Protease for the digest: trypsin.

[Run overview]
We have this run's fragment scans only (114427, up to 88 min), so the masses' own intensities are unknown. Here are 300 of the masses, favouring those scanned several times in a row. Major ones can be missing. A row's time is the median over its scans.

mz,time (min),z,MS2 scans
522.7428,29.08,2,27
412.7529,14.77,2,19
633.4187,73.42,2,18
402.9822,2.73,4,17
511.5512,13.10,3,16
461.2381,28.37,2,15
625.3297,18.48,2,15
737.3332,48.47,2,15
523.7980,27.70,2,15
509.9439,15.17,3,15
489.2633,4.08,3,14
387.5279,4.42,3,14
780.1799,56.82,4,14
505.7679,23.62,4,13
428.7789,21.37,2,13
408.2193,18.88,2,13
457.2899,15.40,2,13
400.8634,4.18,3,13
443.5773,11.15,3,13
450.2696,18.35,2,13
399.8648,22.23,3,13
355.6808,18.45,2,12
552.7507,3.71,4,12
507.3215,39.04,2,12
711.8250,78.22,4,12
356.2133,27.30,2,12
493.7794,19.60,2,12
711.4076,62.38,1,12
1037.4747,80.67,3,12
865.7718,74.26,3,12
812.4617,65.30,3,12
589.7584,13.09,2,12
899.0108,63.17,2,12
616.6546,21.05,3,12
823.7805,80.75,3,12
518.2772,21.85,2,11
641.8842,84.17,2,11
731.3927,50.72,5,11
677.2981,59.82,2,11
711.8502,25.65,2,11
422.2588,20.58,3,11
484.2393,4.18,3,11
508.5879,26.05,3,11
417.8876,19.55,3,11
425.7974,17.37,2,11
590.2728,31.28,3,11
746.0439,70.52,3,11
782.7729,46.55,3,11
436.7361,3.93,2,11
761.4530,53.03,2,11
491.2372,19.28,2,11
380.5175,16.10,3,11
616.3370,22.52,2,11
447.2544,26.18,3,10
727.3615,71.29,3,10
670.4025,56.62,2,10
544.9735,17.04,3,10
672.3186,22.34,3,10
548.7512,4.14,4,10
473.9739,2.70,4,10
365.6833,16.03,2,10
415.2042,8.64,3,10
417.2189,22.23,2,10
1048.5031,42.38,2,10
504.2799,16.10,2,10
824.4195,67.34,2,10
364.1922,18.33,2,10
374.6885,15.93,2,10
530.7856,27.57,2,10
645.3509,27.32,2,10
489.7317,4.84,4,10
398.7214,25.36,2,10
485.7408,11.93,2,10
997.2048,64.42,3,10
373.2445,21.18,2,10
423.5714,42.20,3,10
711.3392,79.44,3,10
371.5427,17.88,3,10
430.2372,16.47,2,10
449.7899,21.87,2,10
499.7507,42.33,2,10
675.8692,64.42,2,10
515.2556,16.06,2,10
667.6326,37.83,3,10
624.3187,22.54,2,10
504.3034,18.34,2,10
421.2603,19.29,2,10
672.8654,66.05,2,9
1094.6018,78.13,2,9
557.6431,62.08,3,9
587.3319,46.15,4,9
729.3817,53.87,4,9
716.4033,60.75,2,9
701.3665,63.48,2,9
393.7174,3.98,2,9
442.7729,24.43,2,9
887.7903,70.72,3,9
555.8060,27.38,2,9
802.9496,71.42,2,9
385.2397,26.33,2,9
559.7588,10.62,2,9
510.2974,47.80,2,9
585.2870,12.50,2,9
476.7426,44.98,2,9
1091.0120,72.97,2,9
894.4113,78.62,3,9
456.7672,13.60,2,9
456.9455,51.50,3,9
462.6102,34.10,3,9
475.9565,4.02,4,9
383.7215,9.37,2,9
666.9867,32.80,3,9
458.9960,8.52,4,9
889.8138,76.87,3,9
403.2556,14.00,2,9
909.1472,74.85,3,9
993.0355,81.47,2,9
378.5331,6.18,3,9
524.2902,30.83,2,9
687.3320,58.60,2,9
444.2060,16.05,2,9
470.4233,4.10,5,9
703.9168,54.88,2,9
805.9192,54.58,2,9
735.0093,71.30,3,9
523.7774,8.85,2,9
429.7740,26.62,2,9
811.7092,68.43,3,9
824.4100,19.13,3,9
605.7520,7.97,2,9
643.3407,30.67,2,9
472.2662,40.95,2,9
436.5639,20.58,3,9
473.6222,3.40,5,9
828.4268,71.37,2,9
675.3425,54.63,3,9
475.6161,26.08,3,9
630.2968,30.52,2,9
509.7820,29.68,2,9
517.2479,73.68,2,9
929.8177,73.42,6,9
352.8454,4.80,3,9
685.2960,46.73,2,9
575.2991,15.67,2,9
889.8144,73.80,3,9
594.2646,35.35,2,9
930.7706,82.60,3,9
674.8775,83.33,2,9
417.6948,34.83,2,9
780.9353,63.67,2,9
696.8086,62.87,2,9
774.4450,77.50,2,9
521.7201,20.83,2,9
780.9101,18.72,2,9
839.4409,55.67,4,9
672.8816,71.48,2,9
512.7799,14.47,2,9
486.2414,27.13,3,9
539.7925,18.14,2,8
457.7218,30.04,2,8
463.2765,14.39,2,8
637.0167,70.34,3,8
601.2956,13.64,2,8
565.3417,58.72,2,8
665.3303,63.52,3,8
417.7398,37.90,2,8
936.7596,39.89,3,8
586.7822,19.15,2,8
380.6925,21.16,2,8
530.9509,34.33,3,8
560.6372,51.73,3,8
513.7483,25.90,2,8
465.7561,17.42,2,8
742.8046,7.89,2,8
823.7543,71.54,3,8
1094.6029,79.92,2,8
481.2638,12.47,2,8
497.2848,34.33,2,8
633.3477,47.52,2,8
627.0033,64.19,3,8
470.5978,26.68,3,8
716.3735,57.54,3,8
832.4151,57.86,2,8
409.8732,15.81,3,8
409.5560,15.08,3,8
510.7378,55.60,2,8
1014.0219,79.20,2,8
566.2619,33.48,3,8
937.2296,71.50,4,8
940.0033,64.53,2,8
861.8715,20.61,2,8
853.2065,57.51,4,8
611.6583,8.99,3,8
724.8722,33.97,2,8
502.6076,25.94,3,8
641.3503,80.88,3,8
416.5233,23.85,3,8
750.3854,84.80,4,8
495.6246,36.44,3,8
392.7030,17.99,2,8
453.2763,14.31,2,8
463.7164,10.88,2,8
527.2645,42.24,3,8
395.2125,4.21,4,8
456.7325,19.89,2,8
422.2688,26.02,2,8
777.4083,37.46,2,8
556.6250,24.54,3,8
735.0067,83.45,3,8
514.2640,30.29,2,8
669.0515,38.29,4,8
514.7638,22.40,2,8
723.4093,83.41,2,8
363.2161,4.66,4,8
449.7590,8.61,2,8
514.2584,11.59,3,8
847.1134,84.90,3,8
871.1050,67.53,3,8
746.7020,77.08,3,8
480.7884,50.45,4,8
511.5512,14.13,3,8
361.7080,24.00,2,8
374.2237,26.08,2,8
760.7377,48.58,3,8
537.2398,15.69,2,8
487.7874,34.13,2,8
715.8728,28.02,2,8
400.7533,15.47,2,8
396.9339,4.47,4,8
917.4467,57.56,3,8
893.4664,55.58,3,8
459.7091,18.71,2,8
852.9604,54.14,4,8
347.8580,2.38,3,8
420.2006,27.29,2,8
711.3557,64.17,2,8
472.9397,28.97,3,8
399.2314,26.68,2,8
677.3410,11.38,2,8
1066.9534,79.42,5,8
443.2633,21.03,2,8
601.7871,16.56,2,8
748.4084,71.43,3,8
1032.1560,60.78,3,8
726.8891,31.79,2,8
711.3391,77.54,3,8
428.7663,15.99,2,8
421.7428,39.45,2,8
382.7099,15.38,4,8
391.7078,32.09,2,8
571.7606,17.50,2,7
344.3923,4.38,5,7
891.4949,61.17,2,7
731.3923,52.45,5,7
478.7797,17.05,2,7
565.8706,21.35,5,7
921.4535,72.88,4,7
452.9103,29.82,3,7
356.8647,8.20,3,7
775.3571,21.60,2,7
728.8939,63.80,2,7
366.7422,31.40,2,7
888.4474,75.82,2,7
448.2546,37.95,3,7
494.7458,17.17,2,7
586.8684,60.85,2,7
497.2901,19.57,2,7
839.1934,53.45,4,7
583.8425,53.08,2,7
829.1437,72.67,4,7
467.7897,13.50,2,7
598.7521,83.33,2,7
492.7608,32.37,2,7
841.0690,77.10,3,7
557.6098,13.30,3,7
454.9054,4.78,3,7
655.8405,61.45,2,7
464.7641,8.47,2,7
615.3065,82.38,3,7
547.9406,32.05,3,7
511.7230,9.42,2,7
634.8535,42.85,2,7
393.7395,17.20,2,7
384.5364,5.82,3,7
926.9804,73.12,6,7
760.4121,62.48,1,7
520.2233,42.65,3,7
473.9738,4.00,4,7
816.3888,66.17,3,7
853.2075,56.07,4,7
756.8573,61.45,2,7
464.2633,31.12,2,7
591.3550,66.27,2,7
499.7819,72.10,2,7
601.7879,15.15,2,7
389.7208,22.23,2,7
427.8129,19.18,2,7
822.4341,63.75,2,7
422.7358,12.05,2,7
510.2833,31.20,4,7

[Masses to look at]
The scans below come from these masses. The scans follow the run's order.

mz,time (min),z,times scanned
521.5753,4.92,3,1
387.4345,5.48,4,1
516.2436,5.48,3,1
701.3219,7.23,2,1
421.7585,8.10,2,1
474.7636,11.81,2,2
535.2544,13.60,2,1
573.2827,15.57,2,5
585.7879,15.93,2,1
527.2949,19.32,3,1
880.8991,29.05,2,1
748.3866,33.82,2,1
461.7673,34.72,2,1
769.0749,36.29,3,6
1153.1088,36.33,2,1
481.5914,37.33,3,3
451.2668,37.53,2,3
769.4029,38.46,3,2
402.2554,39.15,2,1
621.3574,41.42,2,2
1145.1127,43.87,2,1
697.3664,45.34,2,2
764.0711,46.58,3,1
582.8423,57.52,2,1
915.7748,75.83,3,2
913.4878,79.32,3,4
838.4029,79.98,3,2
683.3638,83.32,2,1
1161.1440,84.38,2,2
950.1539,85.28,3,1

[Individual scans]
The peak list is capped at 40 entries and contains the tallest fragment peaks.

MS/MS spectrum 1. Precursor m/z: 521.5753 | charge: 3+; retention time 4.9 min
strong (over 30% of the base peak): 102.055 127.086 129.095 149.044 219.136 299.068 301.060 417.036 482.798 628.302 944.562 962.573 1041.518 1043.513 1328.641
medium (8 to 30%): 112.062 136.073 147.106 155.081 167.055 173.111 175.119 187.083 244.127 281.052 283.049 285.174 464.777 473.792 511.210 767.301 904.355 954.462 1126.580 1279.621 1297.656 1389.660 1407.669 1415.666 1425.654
Peak labels: 175.119 = y1, 1126.580 = y9, 1328.641 = y11, 1415.666 = y12, 102.055 = Imm-E
Peptide: M(ox)SSDTDKEHEVIR
Conf.: 90%

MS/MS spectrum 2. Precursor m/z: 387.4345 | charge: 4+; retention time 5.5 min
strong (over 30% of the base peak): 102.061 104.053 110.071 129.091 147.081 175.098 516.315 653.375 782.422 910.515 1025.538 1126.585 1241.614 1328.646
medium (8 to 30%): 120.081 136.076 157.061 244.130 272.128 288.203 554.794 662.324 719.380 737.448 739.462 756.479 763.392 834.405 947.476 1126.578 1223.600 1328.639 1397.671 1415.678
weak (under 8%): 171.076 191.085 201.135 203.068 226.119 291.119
Relative to scan 1, the neutral mass is about 16.00 Da lighter. Shared peaks include scan 1's y9, y11 and y12.
Peak labels: 288.203 = y2, 516.315 = y4, 653.375 = y5, 782.422 = y6, 910.515 = y7, 1025.538 = y8, 1126.585 = y9, 1241.614 = y10, 1328.646 = y11, 1415.678 = y12, 554.794 = y9-H2O++, 1223.600 = y10-H2O, 1397.671 = y12-H2O, 191.085 = a2, 203.068 = internal SD, 244.130 = internal DK, 104.053 = Imm-M, 110.071 = Imm-H
Peptide: MSSDTDKEHEVIR
Conf.: 99%

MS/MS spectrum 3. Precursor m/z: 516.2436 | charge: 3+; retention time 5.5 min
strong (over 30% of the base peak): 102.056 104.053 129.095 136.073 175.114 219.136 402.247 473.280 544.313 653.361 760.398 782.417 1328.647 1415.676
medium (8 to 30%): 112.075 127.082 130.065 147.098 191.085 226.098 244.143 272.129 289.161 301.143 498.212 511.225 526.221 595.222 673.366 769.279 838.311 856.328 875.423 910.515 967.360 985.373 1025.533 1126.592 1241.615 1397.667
The same neutral mass as scan 2, at another charge and at about the same time. Shared peaks include that scan's y6, y7, y8, y9, y10, y11 and y12.
Peak labels: 782.417 = y6, 910.515 = y7, 1025.533 = y8, 1126.592 = y9, 1241.615 = y10, 1328.647 = y11, 1415.676 = y12, 1397.667 = y12-H2O, 191.085 = a2, 102.056 = Imm-E, 104.053 = Imm-M
Peptide: MSSDTDKEHEVIR
Conf.: 98%
Likely interfering peptide: QNYHQDSEAAINR [z=3] - 289.161 = y2, 402.247 = y3, 673.366 = y6, 760.398 = y7, 875.423 = y8

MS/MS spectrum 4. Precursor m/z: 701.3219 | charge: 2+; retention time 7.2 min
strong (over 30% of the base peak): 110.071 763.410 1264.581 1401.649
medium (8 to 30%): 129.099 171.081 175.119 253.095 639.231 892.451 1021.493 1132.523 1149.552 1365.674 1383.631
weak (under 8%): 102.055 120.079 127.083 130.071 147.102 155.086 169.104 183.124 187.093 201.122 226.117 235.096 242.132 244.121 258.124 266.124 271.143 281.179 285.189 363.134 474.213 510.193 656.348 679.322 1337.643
Peak labels: 175.119 = y1, 763.410 = y7, 892.451 = y8, 1021.493 = y9, 1149.552 = y10, 1264.581 = y11, 253.095 = b2, 510.193 = b4, 639.231 = b5, 1132.523 = y10-NH3, 201.122 = internal TV, 102.055 = Imm-E, 110.071 = Imm-H, 120.079 = Imm-F
Peptide: HDQEEPSGTVFR
Conf.: 99%

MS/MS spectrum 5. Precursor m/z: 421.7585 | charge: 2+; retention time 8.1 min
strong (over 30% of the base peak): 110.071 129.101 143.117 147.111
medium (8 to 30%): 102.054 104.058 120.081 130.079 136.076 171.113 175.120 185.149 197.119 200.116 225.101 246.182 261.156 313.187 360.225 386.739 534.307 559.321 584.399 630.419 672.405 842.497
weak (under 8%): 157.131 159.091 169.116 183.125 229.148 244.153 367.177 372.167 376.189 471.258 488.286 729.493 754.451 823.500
Peak labels: 147.111 = y1, 261.156 = y2, 360.225 = y3, 488.286 = y4, 559.321 = y5, 672.405 = y6, 171.113 = b2, 129.101 = y1-H2O, 471.258 = y4-NH3, 143.117 = a2, 313.187 = internal IAQ
Peptide: GIIAQVNK
Conf.: 99%

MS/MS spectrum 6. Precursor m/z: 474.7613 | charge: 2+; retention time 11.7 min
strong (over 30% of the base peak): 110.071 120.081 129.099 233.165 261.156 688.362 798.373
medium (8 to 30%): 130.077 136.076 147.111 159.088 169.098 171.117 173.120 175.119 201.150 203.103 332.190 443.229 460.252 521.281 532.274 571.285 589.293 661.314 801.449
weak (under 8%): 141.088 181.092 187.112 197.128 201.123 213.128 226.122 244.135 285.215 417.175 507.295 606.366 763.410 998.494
Peak labels: 147.111 = y1, 332.190 = y4, 460.252 = y5, 589.293 = y6, 801.449 = y8, 261.156 = b2, 688.362 = b6, 443.229 = y5-NH3, 571.285 = y6-H2O, 233.165 = a2, 120.081 = Imm-F
Peptide: FLVEQAGGK
Conf.: 99%

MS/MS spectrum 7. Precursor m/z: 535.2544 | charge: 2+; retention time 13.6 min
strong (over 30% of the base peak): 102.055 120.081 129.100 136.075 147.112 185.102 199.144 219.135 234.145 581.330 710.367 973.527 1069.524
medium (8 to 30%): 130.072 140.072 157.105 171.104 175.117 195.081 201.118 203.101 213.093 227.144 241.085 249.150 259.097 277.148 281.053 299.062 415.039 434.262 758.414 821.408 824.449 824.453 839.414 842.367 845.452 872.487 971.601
Peak labels: 147.112 = y1, 234.145 = y2, 434.262 = y4, 581.330 = y5, 710.367 = y6, 839.414 = y7, 821.408 = y7-H2O, 102.055 = a1, 203.101 = a2, 120.081 = Imm-F
Peptide: ETEEFSISK
Conf.: 99%

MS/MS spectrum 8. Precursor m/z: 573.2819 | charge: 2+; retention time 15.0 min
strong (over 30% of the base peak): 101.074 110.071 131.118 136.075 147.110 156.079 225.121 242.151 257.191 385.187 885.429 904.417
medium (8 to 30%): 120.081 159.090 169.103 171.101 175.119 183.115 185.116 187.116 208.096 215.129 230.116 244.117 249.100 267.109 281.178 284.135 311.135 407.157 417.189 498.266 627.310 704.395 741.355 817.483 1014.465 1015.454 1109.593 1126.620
Peak labels: 156.079 = y1, 284.135 = y2, 385.187 = y3, 498.266 = y4, 627.310 = y5, 741.355 = y6, 904.417 = y7, 242.151 = b2, 267.109 = y2-NH3, 1014.465 = y8-H2O, 1015.454 = y8-NH3, 225.121 = b2-NH3, 230.116 = internal TQ, 407.157 = internal YNE, 110.071 = Imm-H, 136.075 = Imm-Y
Peptide: LQYNELTQH
Conf.: 99%

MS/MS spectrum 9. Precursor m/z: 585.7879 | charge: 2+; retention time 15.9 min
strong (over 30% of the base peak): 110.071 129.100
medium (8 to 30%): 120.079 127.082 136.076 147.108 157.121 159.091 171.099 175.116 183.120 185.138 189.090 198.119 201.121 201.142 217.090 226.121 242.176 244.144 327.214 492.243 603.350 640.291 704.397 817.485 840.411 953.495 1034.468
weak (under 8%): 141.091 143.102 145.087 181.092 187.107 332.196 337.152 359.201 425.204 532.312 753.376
Peak labels: 425.204 = y3, 640.291 = y5, 753.376 = y6, 840.411 = y7, 953.495 = y8, 189.090 = a2, 136.076 = Imm-Y
Peptide: TDISINTYDK as its M+1 isotope
Conf.: 90%

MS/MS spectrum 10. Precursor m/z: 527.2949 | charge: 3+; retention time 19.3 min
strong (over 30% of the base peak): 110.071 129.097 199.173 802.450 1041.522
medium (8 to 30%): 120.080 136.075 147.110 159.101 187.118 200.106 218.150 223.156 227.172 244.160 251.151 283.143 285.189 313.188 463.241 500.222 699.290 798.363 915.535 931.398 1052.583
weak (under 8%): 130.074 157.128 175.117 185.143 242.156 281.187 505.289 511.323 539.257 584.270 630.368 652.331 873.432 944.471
Peak labels: 147.110 = y1, 873.432 = y8, 944.471 = y9, 1041.522 = y10, 227.172 = b2, 313.188 = y6-H2O++, 584.270 = internal PADDGK
Peptide: LLAGAIPADDGKDVPK
Conf.: 90%

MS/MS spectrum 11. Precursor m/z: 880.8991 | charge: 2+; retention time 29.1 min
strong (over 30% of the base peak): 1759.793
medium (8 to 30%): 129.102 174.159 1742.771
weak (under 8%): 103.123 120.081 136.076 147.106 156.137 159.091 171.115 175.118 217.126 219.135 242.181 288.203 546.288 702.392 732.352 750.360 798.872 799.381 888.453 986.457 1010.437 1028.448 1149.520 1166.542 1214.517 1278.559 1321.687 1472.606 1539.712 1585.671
Peak labels: 175.118 = y1, 288.203 = y2, 546.288 = y4, 732.352 = y6, 1010.437 = y8, 750.360 = b6, 1028.448 = b8, 1214.517 = b10, 1472.606 = b12, 1585.671 = b13, 1759.793 = precursor, 120.081 = Imm-F, 136.076 = Imm-Y
Peptide: RYGPFEYDADEELR as its M+1 isotope
Conf.: 85%

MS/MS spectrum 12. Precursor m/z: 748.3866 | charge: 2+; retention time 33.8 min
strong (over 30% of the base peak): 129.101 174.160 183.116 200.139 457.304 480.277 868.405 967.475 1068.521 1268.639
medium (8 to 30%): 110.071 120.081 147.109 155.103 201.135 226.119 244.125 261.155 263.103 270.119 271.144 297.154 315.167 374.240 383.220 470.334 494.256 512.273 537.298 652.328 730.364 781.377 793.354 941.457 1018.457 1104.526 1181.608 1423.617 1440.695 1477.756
Peak labels: 261.155 = y2, 374.240 = y3, 537.298 = y4, 652.328 = y5, 781.377 = y6, 868.405 = y7, 967.475 = y8, 1068.521 = y9, 1181.608 = y10, 1268.639 = y11, 315.167 = b3, 129.101 = y1-H2O, 297.154 = b3-H2O, 512.273 = b5-NH3, 941.457 = b9-H2O, 1104.526 = b10-H2O, 200.139 = a2
Peptide: QVSLTVSEDYLNK
Conf.: 99%

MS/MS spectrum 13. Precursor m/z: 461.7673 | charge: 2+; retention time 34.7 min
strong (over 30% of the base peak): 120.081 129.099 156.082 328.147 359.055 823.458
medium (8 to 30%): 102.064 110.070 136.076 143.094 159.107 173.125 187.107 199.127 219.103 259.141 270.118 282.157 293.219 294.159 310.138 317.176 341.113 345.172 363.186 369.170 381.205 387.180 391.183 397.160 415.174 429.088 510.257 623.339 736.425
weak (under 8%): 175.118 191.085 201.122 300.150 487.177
Peak labels: 510.257 = y4, 623.339 = y5, 736.425 = y6, 823.458 = y7, 187.107 = b2, 120.081 = Imm-F
Peptide: VSIIESFK
Conf.: 75%

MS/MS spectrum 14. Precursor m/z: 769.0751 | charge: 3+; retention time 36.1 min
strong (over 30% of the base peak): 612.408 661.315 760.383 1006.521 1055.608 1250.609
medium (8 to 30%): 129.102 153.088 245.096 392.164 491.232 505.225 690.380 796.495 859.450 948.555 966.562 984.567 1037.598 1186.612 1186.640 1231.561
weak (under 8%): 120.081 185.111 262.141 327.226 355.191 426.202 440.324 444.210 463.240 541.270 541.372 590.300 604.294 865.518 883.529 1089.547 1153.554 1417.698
Peak labels: 262.141 = y2, 505.225 = y4, 604.294 = y5, 661.315 = y6, 760.383 = y7, 859.450 = y8, 1006.521 = y9, 1153.554 = y10, 1250.609 = y11, 440.324 = b4, 541.372 = b5, 612.408 = b6, 796.495 = b8, 883.529 = b9, 984.567 = b10, 1055.608 = b11, 129.102 = y1-H2O, 1186.612 = y11-CH4SO, 865.518 = b9-H2O, 966.562 = b10-H2O, 1037.598 = b11-H2O, 245.096 = internal PM(ox), 392.164 = internal PM(ox)F, 444.210 = internal PSSTA, 491.232 = internal PM(ox)FV, 590.300 = internal PM(ox)FVV, 120.081 = Imm-F
Peptide: KVVITAPSSTAPM(ox)FVVGVNEDK
Conf.: 99%

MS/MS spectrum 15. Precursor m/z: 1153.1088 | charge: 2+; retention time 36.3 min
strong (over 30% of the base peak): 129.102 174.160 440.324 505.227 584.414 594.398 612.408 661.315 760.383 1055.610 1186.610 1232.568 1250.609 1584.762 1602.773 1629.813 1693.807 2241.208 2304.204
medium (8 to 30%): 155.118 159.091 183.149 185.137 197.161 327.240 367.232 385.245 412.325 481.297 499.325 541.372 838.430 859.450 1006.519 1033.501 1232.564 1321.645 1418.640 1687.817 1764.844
Same neutral mass as scan 14, in a different charge state and at about the same time. The peaks in common include scan 14's b6, b11, y4, y6, y7, y8, y9 and y11.
Peak labels: 505.227 = y4, 661.315 = y6, 760.383 = y7, 859.450 = y8, 1006.519 = y9, 1250.609 = y11, 1321.645 = y12, 1693.807 = y16, 1764.844 = y17, 327.240 = b3, 440.324 = b4, 541.372 = b5, 612.408 = b6, 1055.610 = b11, 129.102 = y1-H2O, 1186.610 = y11-CH4SO, 1629.813 = y16-CH4SO, 594.398 = b6-H2O, 412.325 = a4, 584.414 = a6, 385.245 = internal VITA
Peptide: KVVITAPSSTAPM(ox)FVVGVNEDK
Conf.: 99%

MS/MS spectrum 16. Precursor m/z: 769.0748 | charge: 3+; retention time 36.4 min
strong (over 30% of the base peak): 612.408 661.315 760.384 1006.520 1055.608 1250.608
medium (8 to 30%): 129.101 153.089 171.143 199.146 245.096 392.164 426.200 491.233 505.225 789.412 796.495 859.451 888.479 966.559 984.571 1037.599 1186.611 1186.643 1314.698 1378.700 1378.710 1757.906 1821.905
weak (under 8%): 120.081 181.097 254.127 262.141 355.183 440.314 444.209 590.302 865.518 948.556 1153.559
The same neutral mass as scan 15, at another charge and at about the same time. Recurring here: that scan's b6, b11, y4, y6, y7, y8, y9 and y11.
Peak labels: 262.141 = y2, 505.225 = y4, 661.315 = y6, 760.384 = y7, 859.451 = y8, 1006.520 = y9, 1153.559 = y10, 1250.608 = y11, 612.408 = b6, 796.495 = b8, 984.571 = b10, 1055.608 = b11, 129.101 = y1-H2O, 1186.611 = y11-CH4SO, 865.518 = b9-H2O, 966.559 = b10-H2O, 1037.599 = b11-H2O, 199.146 = internal VV, 245.096 = internal PM(ox), 392.164 = internal PM(ox)F, 444.209 = internal PSSTA, 491.233 = internal PM(ox)FV, 590.302 = internal PM(ox)FVV, 120.081 = Imm-F
Peptide: KVVITAPSSTAPM(ox)FVVGVNEDK
Conf.: 99%

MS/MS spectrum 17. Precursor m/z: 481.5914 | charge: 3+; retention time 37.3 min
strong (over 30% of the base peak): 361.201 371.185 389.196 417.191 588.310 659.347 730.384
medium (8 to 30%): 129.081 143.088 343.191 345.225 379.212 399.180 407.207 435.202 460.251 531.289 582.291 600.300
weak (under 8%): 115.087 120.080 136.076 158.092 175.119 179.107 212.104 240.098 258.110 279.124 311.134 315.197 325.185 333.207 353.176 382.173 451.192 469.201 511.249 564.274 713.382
Peak labels: 175.119 = y1, 345.225 = y3, 460.251 = y4, 531.289 = y5, 588.310 = y6, 659.347 = y7, 730.384 = y8, 258.110 = b2, 600.300 = b6, 713.382 = b7, 158.092 = y1-NH3, 240.098 = b2-H2O, 311.134 = b3-H2O, 382.173 = b4-H2O, 469.201 = b5-H2O, 582.291 = b6-H2O
Peptide: EQAASLIAAGADGLR
Conf.: 99%

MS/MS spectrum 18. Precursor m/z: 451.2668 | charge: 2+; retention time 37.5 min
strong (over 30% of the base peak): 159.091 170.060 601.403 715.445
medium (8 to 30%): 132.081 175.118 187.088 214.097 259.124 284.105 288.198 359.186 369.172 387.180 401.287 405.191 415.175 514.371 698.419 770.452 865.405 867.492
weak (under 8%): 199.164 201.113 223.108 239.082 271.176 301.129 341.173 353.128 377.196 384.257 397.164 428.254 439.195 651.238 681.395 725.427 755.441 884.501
Peak labels: 175.118 = y1, 401.287 = y3, 514.371 = y4, 601.403 = y5, 715.445 = y6, 301.129 = b2, 271.176 = y2-NH3, 384.257 = y3-NH3, 698.419 = y6-NH3, 284.105 = b2-NH3, 428.254 = internal NSLL, 159.091 = Imm-W
Peptide: WNSLLIR
Conf.: 50%
Runners-up: WNSIILR (prob. 50%)

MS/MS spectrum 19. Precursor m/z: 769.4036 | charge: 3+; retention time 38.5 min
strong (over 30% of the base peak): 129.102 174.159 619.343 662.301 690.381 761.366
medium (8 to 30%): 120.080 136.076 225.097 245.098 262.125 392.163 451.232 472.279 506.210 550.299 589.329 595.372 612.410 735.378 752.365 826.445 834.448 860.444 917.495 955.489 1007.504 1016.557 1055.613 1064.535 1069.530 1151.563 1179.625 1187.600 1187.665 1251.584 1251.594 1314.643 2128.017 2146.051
Relative to scan 14, this peptide measures about 0.99 Da heavier. Shared peaks include scan 14's b6 and b11. Moved by the same mass: scan 14's y4 to 506.210, y6 to 662.301, y7 to 761.366, y8 to 860.444, y9 to 1007.504.
Peak labels: 506.210 = y4, 662.301 = y6, 761.366 = y7, 860.444 = y8, 1007.504 = y9, 1251.594 = y11, 612.410 = b6, 1055.613 = b11, 129.102 = y1-H2O, 245.098 = y4-NH3++, 1187.600 = y11-CH4SO, 392.163 = internal PM(ox)F, 120.080 = Imm-F
Peptide: KVVITAPSSTAPM(ox)FVVGVN(deam)EDK
Conf.: 55%
Runners-up: KVVITAPSSTAP(ox)MFVVGVN(deam)EDK (prob. 10%)

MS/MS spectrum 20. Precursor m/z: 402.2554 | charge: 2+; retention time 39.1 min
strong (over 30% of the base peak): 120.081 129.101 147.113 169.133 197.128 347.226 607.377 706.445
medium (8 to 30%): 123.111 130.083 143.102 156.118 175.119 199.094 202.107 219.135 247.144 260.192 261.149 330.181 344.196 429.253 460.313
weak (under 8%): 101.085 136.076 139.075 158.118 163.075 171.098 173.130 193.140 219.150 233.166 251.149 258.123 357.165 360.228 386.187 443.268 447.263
Peak labels: 147.113 = y1, 260.192 = y2, 347.226 = y3, 460.313 = y4, 607.377 = y5, 706.445 = y6, 197.128 = b2, 344.196 = b3, 129.101 = y1-H2O, 169.133 = a2, 219.150 = internal VF-CO, 247.144 = internal VF, 360.228 = internal VFL, 120.081 = Imm-F
Peptide: PVFLSLK
Conf.: 99%

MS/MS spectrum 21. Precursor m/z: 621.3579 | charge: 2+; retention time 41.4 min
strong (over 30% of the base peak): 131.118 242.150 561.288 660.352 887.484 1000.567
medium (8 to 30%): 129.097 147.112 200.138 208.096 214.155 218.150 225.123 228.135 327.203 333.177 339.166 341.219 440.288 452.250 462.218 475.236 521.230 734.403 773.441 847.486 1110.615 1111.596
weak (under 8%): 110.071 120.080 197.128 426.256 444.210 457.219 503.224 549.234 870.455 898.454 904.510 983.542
Peak labels: 147.112 = y1, 218.150 = y2, 333.177 = y3, 462.218 = y4, 561.288 = y5, 660.352 = y6, 773.441 = y7, 887.484 = y8, 1000.567 = y9, 242.150 = b2, 200.138 = y2-H2O, 444.210 = y4-H2O, 870.455 = y8-NH3, 983.542 = y9-NH3, 1110.615 = y10-H2O, 1111.596 = y10-NH3, 225.123 = b2-NH3, 452.250 = b4-NH3, 214.155 = a2, 228.135 = internal IN, 327.203 = internal NLV, 341.219 = internal INL, 440.288 = internal INLV
Peptide: LQINLVVEDAK
Conf.: 99%

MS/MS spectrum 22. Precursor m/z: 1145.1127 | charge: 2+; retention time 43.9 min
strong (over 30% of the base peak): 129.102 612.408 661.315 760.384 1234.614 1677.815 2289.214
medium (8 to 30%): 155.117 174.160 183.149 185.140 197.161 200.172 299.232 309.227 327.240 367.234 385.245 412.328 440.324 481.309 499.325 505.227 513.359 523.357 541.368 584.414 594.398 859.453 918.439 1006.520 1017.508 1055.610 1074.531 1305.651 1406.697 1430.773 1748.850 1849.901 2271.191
Compared with scan 16, this peptide measures about 15.99 Da lighter. The peaks in common include that scan's b6, b11, y4, y6, y7, y8 and y9. Shifted by that mass: that scan's y11 to 1234.614.
Peak labels: 505.227 = y4, 661.315 = y6, 760.384 = y7, 859.453 = y8, 1006.520 = y9, 1234.614 = y11, 1305.651 = y12, 1406.697 = y13, 1677.815 = y16, 1748.850 = y17, 1849.901 = y18, 327.240 = b3, 440.324 = b4, 541.368 = b5, 612.408 = b6, 1055.610 = b11, 1430.773 = b14, 129.102 = y1-H2O, 309.227 = b3-H2O, 523.357 = b5-H2O, 594.398 = b6-H2O, 412.328 = a4, 584.414 = a6, 2289.214 = precursor, 385.245 = internal VITA
Peptide: KVVITAPSSTAPMFVVGVNEDK
Conf.: 99%

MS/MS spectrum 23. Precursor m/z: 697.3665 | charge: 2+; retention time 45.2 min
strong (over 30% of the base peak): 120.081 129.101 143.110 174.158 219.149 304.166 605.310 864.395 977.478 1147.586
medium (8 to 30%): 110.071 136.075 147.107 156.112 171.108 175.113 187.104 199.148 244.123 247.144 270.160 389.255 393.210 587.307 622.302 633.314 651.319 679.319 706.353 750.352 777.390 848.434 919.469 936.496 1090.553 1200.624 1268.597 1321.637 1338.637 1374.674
Peak labels: 750.352 = y6, 864.395 = y7, 977.478 = y8, 1147.586 = y10, 247.144 = b2, 304.166 = b3, 219.149 = a2, 120.081 = Imm-F
Peptide: FVGLLNQNDFAR
Conf.: 99%

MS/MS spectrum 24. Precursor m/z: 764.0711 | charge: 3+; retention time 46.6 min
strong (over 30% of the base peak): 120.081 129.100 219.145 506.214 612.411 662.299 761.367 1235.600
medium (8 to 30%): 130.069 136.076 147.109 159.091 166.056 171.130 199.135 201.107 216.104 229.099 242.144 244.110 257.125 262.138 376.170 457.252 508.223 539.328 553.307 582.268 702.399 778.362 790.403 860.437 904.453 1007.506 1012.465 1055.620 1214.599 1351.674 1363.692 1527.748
Relative to scan 22, the neutral mass is about 0.98 Da heavier. The peaks in common include that scan's b6 and b11. Moved by the same mass: that scan's y4 to 506.214, y6 to 662.299, y7 to 761.367, y8 to 860.437, y9 to 1007.506.
Peak labels: 262.138 = y2, 506.214 = y4, 662.299 = y6, 761.367 = y7, 860.437 = y8, 1007.506 = y9, 1235.600 = y11, 612.411 = b6, 1055.620 = b11, 376.170 = internal PMF, 120.081 = Imm-F
Peptide: KVVITAPSSTAPMFVVGVN(deam)EDK
Conf.: 85%

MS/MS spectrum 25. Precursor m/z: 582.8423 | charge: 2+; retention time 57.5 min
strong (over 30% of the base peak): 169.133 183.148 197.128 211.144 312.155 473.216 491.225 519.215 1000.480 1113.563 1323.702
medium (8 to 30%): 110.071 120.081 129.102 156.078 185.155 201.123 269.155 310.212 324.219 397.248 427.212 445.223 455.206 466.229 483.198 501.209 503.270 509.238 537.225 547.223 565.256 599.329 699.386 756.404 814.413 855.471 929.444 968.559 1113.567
Peak labels: 756.404 = y6, 855.471 = y7, 211.144 = b2, 310.212 = b3, 183.148 = a2, 120.081 = Imm-F
Peptide: LPVVVFTFSR
Conf.: 55%

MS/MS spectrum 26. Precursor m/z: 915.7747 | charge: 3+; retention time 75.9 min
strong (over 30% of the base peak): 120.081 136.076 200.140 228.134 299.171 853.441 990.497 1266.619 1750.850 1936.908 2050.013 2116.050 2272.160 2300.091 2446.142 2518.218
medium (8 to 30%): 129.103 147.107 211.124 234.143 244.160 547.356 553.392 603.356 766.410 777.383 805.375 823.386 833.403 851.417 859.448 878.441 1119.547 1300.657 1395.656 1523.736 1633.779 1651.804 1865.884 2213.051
Peak labels: 234.143 = y2, 603.356 = y6, 766.410 = y7, 853.441 = y8, 990.497 = y9, 1119.547 = y10, 1266.619 = y11, 1395.656 = y12, 1523.736 = y13, 1651.804 = y14, 1750.850 = y15, 1865.884 = y16, 1936.908 = y17, 2050.013 = y18, 2213.051 = y19, 2300.091 = y20, 2518.218 = y22, 228.134 = b2, 299.171 = b3, 129.103 = y1-H2O, 1633.779 = y14-H2O, 200.140 = a2, 120.081 = Imm-F, 136.076 = Imm-Y
Peptide: NLAFSYLADVQQEFEHSYGAQLSK
Conf.: 99%

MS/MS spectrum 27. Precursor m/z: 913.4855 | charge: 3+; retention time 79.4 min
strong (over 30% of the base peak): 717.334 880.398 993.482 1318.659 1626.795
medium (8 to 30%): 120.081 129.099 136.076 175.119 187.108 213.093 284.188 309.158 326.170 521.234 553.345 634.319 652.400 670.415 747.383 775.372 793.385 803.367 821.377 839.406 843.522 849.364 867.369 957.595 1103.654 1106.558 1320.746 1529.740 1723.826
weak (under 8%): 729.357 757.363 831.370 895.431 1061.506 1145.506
Peak labels: 175.119 = y1, 717.334 = y6, 880.398 = y7, 993.482 = y8, 1106.558 = y9, 1529.740 = y13, 1626.795 = y14, 670.415 = b7, 652.400 = b7-H2O, 309.158 = internal PPN, 326.170 = internal LDP, 521.234 = internal PPNPD, 634.319 = internal PPNPDL, 136.076 = Imm-Y
Peptide: LAVLTTALTLDPPNPDLIYPAMQDR
Conf.: 90%

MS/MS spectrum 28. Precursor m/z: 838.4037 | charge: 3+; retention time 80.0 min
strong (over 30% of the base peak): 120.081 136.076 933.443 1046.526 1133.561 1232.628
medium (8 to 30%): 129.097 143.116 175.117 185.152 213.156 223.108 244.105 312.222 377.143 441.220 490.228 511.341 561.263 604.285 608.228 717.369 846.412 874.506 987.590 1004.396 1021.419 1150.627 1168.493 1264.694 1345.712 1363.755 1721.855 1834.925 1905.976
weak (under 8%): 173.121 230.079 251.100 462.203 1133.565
Peak labels: 175.117 = y1, 441.220 = y3, 604.285 = y4, 717.369 = y5, 846.412 = y6, 933.443 = y7, 1046.526 = y8, 1133.561 = y9, 1232.628 = y10, 1345.712 = y11, 1721.855 = y14, 1834.925 = y15, 1905.976 = y16, 251.100 = b2, 608.228 = b5, 1021.419 = b9, 1168.493 = b10, 1004.396 = b9-NH3, 223.108 = a2, 230.079 = internal DN, 377.143 = internal DNF, 490.228 = internal LDNF, 120.081 = Imm-F, 136.076 = Imm-Y
Peptide: YSNNEALDNFIVSISEIYHER
Conf.: 99%

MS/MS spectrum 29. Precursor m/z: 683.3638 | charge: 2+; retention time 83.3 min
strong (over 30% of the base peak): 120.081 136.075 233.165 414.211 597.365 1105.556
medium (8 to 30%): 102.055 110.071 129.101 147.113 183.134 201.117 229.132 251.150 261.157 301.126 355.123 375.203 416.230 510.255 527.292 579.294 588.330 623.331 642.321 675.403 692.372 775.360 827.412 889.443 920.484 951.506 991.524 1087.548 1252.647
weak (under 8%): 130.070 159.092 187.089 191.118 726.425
Peak labels: 416.230 = y3, 579.294 = y4, 692.372 = y5, 920.484 = y7, 991.524 = y8, 1105.556 = y9, 1252.647 = y10, 261.157 = b2, 375.203 = b3, 1087.548 = b9, 233.165 = a2, 251.150 = internal HL, 414.211 = internal IYH, 110.071 = Imm-H, 120.081 = Imm-F, 136.075 = Imm-Y
Peptide: IFNADIIYHLF
Conf.: 99%

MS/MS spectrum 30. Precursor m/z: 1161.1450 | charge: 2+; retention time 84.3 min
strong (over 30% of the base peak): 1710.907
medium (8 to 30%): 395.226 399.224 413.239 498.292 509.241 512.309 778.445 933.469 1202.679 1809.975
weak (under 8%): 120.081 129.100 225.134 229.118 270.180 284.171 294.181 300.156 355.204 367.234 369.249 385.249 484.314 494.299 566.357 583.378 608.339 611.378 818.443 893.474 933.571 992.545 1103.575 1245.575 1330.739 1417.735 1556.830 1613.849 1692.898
Peak labels: 294.181 = y2, 608.339 = y5, 778.445 = y7, 893.474 = y8, 992.545 = y9, 1202.679 = y11, 1330.739 = y12, 1556.830 = y14, 1613.849 = y15, 1710.907 = y16, 1809.975 = y17, 300.156 = b3, 413.239 = b4, 512.309 = b5, 611.378 = b6, 1692.898 = y16-H2O, 395.226 = b4-H2O, 494.299 = b5-H2O, 484.314 = a5, 583.378 = a6, 270.180 = internal GLV, 369.249 = internal GLVV, 120.081 = Imm-F
Peptide: EIGLVVPGPEQPLVDGISQVFK
Conf.: 99%

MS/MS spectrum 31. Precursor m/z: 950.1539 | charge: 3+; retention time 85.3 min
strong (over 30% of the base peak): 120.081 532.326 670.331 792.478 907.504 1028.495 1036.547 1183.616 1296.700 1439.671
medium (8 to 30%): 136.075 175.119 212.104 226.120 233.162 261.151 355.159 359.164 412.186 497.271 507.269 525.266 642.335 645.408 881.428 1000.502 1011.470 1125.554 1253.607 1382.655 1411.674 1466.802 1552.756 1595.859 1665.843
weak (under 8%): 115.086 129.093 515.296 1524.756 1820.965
Peak labels: 175.119 = y1, 532.326 = y4, 645.408 = y5, 792.478 = y6, 907.504 = y7, 1036.547 = y8, 1183.616 = y9, 1296.700 = y10, 1466.802 = y12, 1595.859 = y13, 1820.965 = y15, 507.269 = b5, 670.331 = b6, 881.428 = b8, 1028.495 = b9, 1125.554 = b10, 1253.607 = b11, 1382.655 = b12, 1439.671 = b13, 1552.756 = b14, 1665.843 = b15, 515.296 = y4-NH3, 1011.470 = b9-NH3, 642.335 = a6, 1000.502 = a9, 1411.674 = a13, 1524.756 = a14, 212.104 = internal PN, 226.120 = internal PQ, 355.159 = internal PQE, 412.186 = internal PQEG, 525.266 = internal PQEGI, 120.081 = Imm-F, 136.075 = Imm-Y
Peptide: GALHQYPNFPQEGILFEDFLPIFR
Conf.: 99%

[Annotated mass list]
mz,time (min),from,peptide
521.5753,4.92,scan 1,M(ox)SSDTDKEHEVIR
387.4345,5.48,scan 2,MSSDTDKEHEVIR
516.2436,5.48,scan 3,MSSDTDKEHEVIR
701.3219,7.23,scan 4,HDQEEPSGTVFR
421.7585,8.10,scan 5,GIIAQVNK
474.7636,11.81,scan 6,FLVEQAGGK
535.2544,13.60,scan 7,ETEEFSISK
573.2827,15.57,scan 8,LQYNELTQH
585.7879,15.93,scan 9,TDISINTYDK as its M+1 isotope
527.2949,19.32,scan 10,LLAGAIPADDGKDVPK
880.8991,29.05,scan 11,RYGPFEYDADEELR as its M+1 isotope
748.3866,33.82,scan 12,QVSLTVSEDYLNK
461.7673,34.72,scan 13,VSIIESFK (uncertain)
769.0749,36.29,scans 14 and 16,KVVITAPSSTAPM(ox)FVVGVNEDK
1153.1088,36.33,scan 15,KVVITAPSSTAPM(ox)FVVGVNEDK
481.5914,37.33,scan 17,EQAASLIAAGADGLR
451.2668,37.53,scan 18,WNSLLIR (I or L uncertain)
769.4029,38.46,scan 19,KVVITAPSSTAPM(ox)FVVGVN(deam)EDK (uncertain)
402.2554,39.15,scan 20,PVFLSLK
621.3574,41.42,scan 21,LQINLVVEDAK
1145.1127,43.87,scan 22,KVVITAPSSTAPMFVVGVNEDK
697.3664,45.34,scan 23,FVGLLNQNDFAR
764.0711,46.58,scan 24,KVVITAPSSTAPMFVVGVN(deam)EDK
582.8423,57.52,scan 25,LPVVVFTFSR (uncertain)
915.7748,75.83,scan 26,NLAFSYLADVQQEFEHSYGAQLSK
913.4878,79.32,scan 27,LAVLTTALTLDPPNPDLIYPAMQDR
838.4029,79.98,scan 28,YSNNEALDNFIVSISEIYHER
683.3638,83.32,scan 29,IFNADIIYHLF
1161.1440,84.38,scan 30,EIGLVVPGPEQPLVDGISQVFK
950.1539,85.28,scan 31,GALHQYPNFPQEGILFEDFLPIFR